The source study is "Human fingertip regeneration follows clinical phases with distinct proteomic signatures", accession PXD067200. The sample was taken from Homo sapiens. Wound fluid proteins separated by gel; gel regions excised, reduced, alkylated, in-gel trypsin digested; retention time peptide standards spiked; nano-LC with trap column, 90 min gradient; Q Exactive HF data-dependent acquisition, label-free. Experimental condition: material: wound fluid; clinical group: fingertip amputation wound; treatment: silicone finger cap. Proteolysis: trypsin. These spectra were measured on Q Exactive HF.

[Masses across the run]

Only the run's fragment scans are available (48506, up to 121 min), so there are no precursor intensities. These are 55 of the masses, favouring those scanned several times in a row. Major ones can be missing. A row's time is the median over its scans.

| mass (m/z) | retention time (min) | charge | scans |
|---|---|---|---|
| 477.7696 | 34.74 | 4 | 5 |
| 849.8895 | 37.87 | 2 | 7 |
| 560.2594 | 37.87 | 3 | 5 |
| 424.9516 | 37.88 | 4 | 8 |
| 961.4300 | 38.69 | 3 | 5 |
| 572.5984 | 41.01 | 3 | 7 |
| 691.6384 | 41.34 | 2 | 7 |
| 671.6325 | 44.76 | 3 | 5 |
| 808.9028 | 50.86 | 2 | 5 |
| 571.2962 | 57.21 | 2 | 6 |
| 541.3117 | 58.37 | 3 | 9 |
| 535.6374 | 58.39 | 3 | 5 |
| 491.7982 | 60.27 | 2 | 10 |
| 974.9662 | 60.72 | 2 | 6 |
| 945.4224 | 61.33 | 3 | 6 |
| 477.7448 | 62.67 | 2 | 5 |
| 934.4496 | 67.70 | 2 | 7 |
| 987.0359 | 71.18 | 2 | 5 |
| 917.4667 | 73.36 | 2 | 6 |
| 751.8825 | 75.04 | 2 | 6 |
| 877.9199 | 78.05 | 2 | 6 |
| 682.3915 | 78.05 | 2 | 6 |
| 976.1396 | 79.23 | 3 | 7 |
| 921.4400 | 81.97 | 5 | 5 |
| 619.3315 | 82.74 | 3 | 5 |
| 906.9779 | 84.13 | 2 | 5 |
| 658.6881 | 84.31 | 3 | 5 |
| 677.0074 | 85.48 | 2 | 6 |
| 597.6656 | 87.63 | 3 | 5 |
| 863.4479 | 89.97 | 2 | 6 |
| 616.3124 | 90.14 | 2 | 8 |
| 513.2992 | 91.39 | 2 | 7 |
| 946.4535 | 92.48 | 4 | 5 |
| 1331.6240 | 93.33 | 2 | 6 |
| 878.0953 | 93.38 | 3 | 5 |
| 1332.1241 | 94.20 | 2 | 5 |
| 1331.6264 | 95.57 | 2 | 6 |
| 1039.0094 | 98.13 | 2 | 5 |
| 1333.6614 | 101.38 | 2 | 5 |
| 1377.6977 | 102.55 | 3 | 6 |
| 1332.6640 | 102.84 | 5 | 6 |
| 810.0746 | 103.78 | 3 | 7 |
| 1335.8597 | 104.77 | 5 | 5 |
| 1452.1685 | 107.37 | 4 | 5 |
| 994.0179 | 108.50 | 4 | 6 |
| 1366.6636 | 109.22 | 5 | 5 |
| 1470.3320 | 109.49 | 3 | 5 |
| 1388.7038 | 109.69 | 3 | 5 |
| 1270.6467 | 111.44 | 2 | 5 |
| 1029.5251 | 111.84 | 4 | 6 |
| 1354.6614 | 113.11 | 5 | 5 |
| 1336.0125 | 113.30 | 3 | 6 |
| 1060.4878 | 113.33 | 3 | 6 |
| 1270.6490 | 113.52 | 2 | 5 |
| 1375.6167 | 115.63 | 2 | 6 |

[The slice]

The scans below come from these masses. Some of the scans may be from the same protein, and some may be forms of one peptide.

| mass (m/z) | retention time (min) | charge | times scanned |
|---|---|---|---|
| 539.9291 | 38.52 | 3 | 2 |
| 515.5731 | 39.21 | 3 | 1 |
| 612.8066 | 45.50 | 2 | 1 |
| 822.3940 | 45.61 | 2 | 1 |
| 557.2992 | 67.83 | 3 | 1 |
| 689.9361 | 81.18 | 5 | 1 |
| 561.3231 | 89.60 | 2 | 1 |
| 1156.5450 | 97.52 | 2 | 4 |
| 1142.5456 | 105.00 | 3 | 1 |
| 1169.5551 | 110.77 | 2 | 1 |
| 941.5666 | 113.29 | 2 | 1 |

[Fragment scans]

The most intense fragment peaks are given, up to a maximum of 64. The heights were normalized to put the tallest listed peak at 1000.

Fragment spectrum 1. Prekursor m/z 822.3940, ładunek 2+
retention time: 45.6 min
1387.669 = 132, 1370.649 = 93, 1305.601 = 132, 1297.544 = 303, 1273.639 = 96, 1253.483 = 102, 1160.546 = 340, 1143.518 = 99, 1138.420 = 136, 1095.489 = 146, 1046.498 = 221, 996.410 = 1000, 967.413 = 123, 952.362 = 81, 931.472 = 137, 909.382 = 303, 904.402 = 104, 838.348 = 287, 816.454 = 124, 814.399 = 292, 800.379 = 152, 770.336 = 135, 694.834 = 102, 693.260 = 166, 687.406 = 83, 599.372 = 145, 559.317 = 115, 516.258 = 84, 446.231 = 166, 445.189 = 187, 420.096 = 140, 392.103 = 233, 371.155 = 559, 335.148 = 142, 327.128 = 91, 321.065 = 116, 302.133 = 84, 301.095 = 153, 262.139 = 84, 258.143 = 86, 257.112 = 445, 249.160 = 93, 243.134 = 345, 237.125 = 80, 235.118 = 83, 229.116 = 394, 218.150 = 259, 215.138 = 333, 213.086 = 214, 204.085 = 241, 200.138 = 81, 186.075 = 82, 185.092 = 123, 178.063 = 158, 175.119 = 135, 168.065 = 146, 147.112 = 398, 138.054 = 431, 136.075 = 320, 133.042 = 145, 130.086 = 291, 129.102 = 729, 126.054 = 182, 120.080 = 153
Peak assignments: 147.11 (y1+ +K), 218.15 (y2+ +A), 446.23 (y4+ +NN), 559.32 (y5+ +L), 687.41 (y6+ +K), 816.45 (y7+ +E), 931.47 (y8+ +D), 1046.50 (y9+ +D), 1160.55 (y10+ +N), 1273.64 (y11+ +L), 1387.67 (y12+ +N), 257.11 (b2+ +(+26.02)-TE), 371.16 (b3+ +N), 129.10 (y1-H2O+), 130.09 (y1-NH3+), 200.14 (y2-H2O+), 1143.52 (y10-NH3+), 1370.65 (y12-NH3+), 229.12 (a2+)
Top candidate: (+26.02)-TENLNDDEKLNNAK, probable, 85%; or something unlisted, outside chance, 15%

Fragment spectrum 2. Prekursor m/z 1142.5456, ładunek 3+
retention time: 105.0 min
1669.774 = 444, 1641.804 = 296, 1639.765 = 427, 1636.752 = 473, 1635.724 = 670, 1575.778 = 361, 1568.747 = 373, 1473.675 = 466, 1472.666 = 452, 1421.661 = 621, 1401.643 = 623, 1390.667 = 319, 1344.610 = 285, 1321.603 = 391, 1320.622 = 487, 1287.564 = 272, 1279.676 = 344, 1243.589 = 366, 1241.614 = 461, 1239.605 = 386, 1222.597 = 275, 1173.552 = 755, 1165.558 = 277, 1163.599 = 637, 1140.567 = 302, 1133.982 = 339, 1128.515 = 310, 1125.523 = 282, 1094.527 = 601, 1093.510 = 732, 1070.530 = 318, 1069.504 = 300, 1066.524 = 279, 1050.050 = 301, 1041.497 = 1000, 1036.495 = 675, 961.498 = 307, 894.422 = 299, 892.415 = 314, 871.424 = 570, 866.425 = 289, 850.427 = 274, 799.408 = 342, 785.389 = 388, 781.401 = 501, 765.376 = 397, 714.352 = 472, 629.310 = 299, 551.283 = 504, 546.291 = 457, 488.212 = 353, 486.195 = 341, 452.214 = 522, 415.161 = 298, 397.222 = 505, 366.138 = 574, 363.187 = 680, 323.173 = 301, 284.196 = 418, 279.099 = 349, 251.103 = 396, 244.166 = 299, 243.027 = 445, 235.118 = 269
Peak assignments: 765.38 (y6+), 894.42 (y7+ +E), 1041.50 (y8+ +F), 1241.61 (y10+ +SI), 1401.64 (y11+ +C(+57.02)), 1472.67 (y12+ +A), 1635.72 (y13+ +Y), 1093.51 (y18++), 799.41 (b7+), 1421.66 (y24-NH3++), 781.40 (b7-H2O+), 1094.53 (b10-H2O+), 1222.60 (b11-H2O+), 1320.62 (b12-NH3+), 323.17 (internal QPP), 397.22 (internal PWI), 452.21 (internal PPQE), 551.28 (internal PPQEV), 629.31 (internal PWIMT), 1473.68 (y12+ iso1)
Top candidate: VAPWIMTPN(+0.98)TQPPQEVYAC(+57.02)SIFENEDFLK, uncertain, 45%; or VAPWIMTPNTQPPQEVYAC(+57.02)SIFENEDFLK at M+1, uncertain, 40%; or something unlisted, outside chance, 15%

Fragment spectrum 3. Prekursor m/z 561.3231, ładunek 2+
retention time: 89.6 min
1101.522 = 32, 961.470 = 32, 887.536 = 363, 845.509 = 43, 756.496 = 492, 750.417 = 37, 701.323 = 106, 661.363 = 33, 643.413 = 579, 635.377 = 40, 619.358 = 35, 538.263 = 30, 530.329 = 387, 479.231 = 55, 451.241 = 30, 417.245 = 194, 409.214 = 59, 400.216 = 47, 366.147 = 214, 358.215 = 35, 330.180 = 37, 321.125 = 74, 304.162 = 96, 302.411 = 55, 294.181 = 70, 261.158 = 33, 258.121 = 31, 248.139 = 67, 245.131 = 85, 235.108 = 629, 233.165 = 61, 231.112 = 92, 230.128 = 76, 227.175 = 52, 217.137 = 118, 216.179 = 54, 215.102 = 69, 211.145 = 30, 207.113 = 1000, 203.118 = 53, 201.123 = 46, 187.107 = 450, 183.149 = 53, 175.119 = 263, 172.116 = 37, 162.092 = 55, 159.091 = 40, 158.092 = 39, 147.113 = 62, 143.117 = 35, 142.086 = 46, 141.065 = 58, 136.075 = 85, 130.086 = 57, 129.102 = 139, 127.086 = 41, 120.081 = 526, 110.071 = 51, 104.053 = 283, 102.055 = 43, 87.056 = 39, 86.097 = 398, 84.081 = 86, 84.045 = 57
Peak assignments: 175.12 (y1+ +R), 304.16 (y2+ +E), 417.25 (y3+ +L), 530.33 (y4+ +I), 643.41 (y5+ +L), 756.50 (y6+ +L), 887.54 (y7+ +M), 235.11 (b2+ +SF), 366.15 (b3+ +M), 479.23 (b4+ +L), 158.09 (y1-NH3+), 400.22 (y3-NH3+), 207.11 (a2+), 217.14 (internal ML-CO), 227.18 (internal LL), 245.13 (internal ML), 358.22 (internal MLL), 84.05 (Imm-E-H2O), 86.10 (Imm-L/I), 102.06 (Imm-E), 104.05 (Imm-M), 120.08 (Imm-F)
Top candidate: SFMLLILER, secure, 99%

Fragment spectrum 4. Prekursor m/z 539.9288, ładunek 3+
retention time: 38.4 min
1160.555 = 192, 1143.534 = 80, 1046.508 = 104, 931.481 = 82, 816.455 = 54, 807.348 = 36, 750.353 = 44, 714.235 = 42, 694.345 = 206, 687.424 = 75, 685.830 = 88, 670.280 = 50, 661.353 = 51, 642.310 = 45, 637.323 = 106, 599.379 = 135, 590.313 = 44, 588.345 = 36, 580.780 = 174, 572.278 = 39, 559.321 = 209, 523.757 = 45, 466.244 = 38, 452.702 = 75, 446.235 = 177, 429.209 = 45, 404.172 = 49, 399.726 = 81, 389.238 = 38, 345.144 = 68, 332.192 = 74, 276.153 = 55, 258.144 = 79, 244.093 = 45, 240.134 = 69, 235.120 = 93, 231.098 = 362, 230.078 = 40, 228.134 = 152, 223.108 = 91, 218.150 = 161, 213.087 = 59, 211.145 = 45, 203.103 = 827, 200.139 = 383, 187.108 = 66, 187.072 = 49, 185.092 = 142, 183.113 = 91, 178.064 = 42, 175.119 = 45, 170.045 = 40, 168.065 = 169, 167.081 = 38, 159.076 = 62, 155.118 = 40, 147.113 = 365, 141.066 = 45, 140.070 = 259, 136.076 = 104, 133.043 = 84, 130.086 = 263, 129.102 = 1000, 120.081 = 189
Relative to scan 1, the neutral mass is about 26.01 Da lighter. Recurring here: scan 1's y1+, y2+, y4+, y5+, y7+, y8+, y9+ and y10+. Moved by the same mass: that scan's b2+ to 231.10, b3+ to 345.14.
Peak assignments: 147.11 (y1+ +K), 218.15 (y2+ +A), 332.19 (y3+ +N), 446.24 (y4+ +N), 559.32 (y5+ +L), 687.42 (y6+ +K), 816.46 (y7+ +E), 931.48 (y8+ +D), 466.24 (y8++), 1046.51 (y9+ +D), 523.76 (y9++), 1160.56 (y10+ +N), 580.78 (y10++), 637.32 (y11++ +L), 694.35 (y12++ +N), 231.10 (b2+ +TE), 345.14 (b3+ +N), 129.10 (y1-H2O+), 130.09 (y1-NH3+), 200.14 (y2-H2O+), 429.21 (y4-NH3+), 399.73 (y7-H2O++), 1143.53 (y10-NH3+), 685.83 (y12-NH3++), 750.35 (y13-NH3++), 213.09 (b2-H2O+), 203.10 (a2+), 228.13 (internal NL), 230.08 (internal ND), 240.13 (internal EK-H2O), 244.09 (internal EN), 258.14 (internal EK)
Top candidate: TENLNDDEKLNNAK, secure, 99%

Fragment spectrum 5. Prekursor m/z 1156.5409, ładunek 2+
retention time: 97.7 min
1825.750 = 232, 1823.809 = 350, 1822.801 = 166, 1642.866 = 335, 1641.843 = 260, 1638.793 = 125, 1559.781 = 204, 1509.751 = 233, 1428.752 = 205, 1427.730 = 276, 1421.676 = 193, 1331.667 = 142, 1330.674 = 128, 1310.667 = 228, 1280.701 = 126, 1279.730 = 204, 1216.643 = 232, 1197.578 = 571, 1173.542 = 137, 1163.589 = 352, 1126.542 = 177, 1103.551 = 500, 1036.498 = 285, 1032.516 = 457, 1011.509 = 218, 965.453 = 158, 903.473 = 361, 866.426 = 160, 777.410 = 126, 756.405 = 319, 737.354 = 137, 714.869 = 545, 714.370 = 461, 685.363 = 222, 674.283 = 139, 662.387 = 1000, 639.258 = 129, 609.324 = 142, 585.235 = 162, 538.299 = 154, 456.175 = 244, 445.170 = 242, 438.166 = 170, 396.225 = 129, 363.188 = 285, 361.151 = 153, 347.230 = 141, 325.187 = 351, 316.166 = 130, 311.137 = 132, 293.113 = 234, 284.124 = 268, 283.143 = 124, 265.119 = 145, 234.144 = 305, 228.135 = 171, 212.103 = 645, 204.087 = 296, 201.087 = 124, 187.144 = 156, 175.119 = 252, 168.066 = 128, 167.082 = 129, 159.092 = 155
Peak assignments: 234.14 (y2+ +SK), 347.23 (y3+ +I), 662.39 (y6+ +PAF), 777.41 (y7+ +D), 1011.51 (y9+ +FS), 1126.54 (y10+ +D), 1197.58 (y11+ +A), 1310.67 (y12+ +I), 1509.75 (y14+ +AQ), 1638.79 (y15+ +E), 293.11 (b2+ +EY), 456.18 (b3+ +Y), 674.28 (b5+ +FA), 1421.68 (y13-NH3+), 438.17 (b3-H2O+), 585.24 (b4-H2O+), 265.12 (a2+), 284.12 (internal DPA), 316.17 (internal PAF)
Top candidate: EYYFAEAQIADFSDPAFISK, secure, 99%

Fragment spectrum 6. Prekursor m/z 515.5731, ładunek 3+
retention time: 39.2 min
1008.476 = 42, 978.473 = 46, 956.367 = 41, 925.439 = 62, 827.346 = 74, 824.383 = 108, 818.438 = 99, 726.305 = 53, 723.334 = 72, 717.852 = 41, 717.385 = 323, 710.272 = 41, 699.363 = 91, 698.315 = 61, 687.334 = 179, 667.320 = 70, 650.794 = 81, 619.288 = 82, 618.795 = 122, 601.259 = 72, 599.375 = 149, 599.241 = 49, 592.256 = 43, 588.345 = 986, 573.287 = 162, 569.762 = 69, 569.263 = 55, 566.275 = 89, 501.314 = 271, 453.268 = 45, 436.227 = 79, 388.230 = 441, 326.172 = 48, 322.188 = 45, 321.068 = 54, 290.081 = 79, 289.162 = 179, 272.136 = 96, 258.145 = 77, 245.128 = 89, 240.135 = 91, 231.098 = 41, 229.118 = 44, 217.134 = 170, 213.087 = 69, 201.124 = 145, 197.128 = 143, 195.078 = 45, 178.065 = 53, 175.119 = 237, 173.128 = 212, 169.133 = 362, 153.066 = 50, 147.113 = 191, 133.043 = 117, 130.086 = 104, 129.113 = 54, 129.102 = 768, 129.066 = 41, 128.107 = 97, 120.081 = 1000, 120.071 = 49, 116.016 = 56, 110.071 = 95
Peak assignments: 175.12 (y1+ +R), 322.19 (y2+ +F), 436.23 (y3+ +N), 573.29 (y4+ +H), 687.33 (y5+ +N), 824.38 (y6+ +H), 925.44 (y7+ +T), 601.26 (y9++ +EM(+15.99)), 650.79 (y10++ +V), 245.13 (b2+ +FP), 1008.48 (y8-CH4SO+), 569.26 (y9-CH4SO++), 592.26 (y9-H2O++), 618.80 (y10-CH4SO++), 217.13 (a2+), 326.17 (internal PVE), 110.07 (Imm-H), 120.08 (Imm-F), 129.11 (Imm-R), 569.76 (y9-CH4SO++ iso1)
Top candidate: FPVEM(+15.99)THNHNFR, secure, 99%

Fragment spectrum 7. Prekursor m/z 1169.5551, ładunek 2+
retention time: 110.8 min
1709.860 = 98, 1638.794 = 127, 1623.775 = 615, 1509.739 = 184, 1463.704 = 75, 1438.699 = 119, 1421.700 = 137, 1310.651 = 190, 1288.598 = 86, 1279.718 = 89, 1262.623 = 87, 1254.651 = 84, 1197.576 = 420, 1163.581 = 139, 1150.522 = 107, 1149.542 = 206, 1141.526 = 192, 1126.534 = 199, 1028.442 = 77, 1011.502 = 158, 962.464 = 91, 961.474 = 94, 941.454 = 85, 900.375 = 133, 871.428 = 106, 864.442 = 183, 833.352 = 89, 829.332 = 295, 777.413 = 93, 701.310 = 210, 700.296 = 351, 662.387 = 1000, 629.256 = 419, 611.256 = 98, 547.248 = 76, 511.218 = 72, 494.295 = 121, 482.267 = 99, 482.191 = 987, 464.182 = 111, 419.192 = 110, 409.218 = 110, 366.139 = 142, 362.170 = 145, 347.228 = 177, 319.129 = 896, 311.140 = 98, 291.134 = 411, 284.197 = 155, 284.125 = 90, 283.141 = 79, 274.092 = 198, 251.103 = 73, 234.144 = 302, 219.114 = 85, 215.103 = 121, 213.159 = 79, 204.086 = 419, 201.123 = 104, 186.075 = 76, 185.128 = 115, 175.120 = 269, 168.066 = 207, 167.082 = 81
Compared with scan 5, this peptide measures about 26.03 Da heavier. Recurring here: that scan's y6+, y7+, y9+, y10+, y11+, y12+, y14+ and y15+. Shifted by that mass: scan 5's b3+ to 482.19, b5+ to 700.30.
Peak assignments: 234.14 (y2+ +SK), 347.23 (y3+ +I), 494.30 (y4+ +F), 662.39 (y6+ +PA), 777.41 (y7+ +D), 864.44 (y8+ +S), 1011.50 (y9+ +F), 1126.53 (y10+ +D), 1197.58 (y11+ +A), 1310.65 (y12+ +I), 1438.70 (y13+ +Q), 1509.74 (y14+ +A), 1638.79 (y15+ +E), 319.13 (b2+ +(+26.02)-EY), 482.19 (b3+ +Y), 629.26 (b4+ +F), 700.30 (b5+ +A), 829.33 (b6+ +E), 900.38 (b7+ +A), 1028.44 (b8+ +Q), 1141.53 (b9+ +I), 1421.70 (y13-NH3+), 464.18 (b3-H2O+), 611.26 (b4-H2O+), 291.13 (a2+), 185.13 (internal IA), 201.12 (internal IS), 219.11 (internal FA), 283.14 (internal YF-CO), 284.13 (internal DPA), 311.14 (internal YF), 419.19 (internal FAEA), 511.22 (internal YFAE)
Top candidate: (+26.02)-EYYFAEAQIADFSDPAFISK, probable, 90%

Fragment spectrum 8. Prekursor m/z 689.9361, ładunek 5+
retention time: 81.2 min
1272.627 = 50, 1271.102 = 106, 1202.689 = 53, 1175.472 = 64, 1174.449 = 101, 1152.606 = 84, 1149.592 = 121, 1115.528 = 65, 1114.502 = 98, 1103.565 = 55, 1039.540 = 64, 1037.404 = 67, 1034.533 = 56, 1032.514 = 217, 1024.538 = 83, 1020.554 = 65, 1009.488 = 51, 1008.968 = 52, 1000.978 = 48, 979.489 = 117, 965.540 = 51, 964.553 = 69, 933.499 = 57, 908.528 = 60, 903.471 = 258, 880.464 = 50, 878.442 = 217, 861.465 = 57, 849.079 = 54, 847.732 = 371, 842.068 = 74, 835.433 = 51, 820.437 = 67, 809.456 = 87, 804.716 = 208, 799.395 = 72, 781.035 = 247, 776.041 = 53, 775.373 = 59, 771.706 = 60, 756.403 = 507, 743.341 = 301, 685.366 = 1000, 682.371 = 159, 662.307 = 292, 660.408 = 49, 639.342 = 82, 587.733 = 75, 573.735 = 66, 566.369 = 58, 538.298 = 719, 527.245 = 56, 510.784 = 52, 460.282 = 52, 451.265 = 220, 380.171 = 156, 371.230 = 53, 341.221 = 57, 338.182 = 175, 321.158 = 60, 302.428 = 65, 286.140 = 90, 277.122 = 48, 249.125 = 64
Peak assignments: 338.18 (y2+ +YR), 451.27 (y3+ +L), 538.30 (y4+ +S), 685.37 (y5+ +F), 756.40 (y6+ +A), 903.47 (y7+ +F), 1032.51 (y8+ +E), 1115.53 (y28+++), 1174.45 (b10+), 587.73 (b10++), 321.16 (y2-NH3+), 249.13 (internal TF)
Top candidate: TDTSHHDQDHPTFNK(+43.01)ITPNLAEFAFSLYR, outside chance, 30%; or something unlisted, favoured, 70%

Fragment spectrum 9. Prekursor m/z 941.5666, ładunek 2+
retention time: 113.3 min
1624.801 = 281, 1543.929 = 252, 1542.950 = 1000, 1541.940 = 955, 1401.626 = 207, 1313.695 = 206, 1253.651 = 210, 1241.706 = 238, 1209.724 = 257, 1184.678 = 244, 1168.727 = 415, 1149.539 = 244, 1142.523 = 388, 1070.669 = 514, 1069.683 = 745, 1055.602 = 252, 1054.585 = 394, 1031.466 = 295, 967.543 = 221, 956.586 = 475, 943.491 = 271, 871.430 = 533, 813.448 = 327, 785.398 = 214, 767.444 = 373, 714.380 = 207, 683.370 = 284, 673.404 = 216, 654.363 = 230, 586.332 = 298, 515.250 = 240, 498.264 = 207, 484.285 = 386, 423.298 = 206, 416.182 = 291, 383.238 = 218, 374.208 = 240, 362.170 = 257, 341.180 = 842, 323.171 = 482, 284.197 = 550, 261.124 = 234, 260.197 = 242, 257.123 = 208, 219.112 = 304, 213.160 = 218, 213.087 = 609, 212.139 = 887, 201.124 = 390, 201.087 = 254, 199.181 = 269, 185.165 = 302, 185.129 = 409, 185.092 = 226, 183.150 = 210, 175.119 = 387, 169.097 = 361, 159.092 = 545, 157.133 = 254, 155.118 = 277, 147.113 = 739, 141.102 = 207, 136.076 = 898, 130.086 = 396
Peak assignments: 147.11 (y1+ +K), 260.20 (y2+ +I), 673.40 (y5+ +WQV), 956.59 (y8+ +GLL), 1069.68 (y9+ +L), 1168.73 (y10+ +V), 1541.94 (y13+ +PYL), 213.09 (b2+ +(+26.02)-EG), 341.18 (b3+ +K), 714.38 (b6+ +PYL), 813.45 (b7+ +V), 1209.72 (b11+), 130.09 (y1-NH3+), 323.17 (b3-H2O+), 185.09 (a2+), 284.20 (internal LGL), 374.21 (internal PYL), 136.08 (Imm-Y), 159.09 (Imm-W), 1542.95 (y13+ iso1)
Top candidate: (+26.02)-EGKPYLVLGLLWQVIK, probable, 85%; or something unlisted, outside chance, 15%

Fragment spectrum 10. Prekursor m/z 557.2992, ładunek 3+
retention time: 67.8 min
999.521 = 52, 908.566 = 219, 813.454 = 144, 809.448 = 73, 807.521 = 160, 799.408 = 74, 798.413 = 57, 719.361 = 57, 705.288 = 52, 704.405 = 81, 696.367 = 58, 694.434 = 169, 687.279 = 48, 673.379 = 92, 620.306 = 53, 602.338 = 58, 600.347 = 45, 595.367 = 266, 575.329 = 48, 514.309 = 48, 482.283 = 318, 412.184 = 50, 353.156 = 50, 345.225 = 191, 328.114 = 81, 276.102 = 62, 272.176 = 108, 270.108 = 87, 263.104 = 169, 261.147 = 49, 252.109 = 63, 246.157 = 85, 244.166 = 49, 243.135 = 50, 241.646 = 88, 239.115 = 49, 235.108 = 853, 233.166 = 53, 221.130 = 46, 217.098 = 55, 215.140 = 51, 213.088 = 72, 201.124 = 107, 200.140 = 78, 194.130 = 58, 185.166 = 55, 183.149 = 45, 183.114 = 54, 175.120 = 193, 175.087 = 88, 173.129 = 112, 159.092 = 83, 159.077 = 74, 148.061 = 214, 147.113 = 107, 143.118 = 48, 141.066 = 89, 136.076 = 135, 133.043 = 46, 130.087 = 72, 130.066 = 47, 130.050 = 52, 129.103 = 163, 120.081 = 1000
Peak assignments: 175.12 (y1+ +R), 246.16 (y2+ +A), 345.23 (y3+ +V), 482.28 (y4+ +H), 241.65 (y4++), 595.37 (y5+ +L), 694.43 (y6+ +V), 807.52 (y7+ +L), 908.57 (y8+ +T), 704.41 (y12++), 263.10 (b2+ +DF), 514.31 (y9-H2O++), 235.11 (a2+), 215.14 (internal TL), 239.12 (internal HT), 252.11 (internal NH), 353.16 (internal TNH), 120.08 (Imm-F)
Top candidate: DFFTNHTLVLHVAR, secure, 99%

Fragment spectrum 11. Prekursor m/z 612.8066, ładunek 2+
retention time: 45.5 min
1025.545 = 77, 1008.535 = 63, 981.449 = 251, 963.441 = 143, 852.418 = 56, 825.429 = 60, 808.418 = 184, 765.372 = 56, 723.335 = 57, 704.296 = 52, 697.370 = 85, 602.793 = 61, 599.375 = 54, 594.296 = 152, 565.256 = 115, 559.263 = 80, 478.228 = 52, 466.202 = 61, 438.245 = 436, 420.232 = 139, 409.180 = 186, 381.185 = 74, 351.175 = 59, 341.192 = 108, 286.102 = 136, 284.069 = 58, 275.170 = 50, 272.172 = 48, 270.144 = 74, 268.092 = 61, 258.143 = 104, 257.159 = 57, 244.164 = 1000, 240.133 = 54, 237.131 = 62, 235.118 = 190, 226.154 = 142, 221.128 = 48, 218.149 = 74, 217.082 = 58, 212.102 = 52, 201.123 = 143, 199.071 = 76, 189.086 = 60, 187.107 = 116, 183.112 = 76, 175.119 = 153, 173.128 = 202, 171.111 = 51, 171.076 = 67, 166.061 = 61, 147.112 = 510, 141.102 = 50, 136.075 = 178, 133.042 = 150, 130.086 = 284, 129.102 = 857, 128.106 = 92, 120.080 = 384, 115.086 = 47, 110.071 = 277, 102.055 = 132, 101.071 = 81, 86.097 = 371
Peak assignments: 147.11 (y1+ +K), 244.16 (y2+ +P), 808.42 (y7+), 1008.54 (y9+ +SI), 217.08 (b2+ +(+42.01)-SS), 981.45 (b9+), 129.10 (y1-H2O+), 130.09 (y1-NH3+), 226.15 (y2-H2O+), 199.07 (b2-H2O+), 286.10 (b3-H2O+), 963.44 (b9-H2O+), 102.06 (a1+), 189.09 (a2+), 478.23 (internal SFKD), 86.10 (Imm-L/I), 120.08 (Imm-F)
Top candidate: (+42.01)-SSSISSFKDPK, outside chance, 35%; or something unlisted, favoured, 65%

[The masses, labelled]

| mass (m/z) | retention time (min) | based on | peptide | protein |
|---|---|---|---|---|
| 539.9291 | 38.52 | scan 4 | TENLNDDEKLNNAK | LCP1 |
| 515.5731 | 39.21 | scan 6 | FPVEM(+15.99)THNHNFR | SERPIND1 |
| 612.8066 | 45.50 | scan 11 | (+42.01)-SSSISSFKDPK (only a guess) | LCP1, if the peptide is right |
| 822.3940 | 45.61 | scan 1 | (+26.02)-TENLNDDEKLNNAK | LCP1 |
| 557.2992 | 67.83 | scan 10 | DFFTNHTLVLHVAR | PADI4 |
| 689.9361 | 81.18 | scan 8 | TDTSHHDQDHPTFNK(+43.01)ITPNLAEFAFSLYR (only a guess) | SERPINA1, if the peptide is right |
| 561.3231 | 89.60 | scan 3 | SFMLLILER | SERPINA7 |
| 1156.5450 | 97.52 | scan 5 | EYYFAEAQIADFSDPAFISK | SERPIND1 |
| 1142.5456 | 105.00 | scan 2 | VAPWIMTPN(+0.98)TQPPQEVYAC(+57.02)SIFENEDFLK (uncertain) | PADI4 |
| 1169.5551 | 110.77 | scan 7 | (+26.02)-EYYFAEAQIADFSDPAFISK | SERPIND1 |
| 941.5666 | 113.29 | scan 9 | (+26.02)-EGKPYLVLGLLWQVIK | LCP1 |

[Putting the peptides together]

- Scans 1, 4 and 9: 2 peptides of Plastin-2 (LCP1, P13796). These scans cover residues 218-233 and 571-584 of its 627 residues. Scan 11 may belong here too.
- Scans 2 and 10: 2 peptides of Protein-arginine deiminase type-4 (PADI4, Q9UM07). These scans cover residues 192-205 and 293-321 of its 663 residues.
- Scans 5, 6 and 7: 2 peptides of Heparin cofactor 2 (SERPIND1, P05546). These scans cover residues 242-261 and 303-314 of its 499 residues.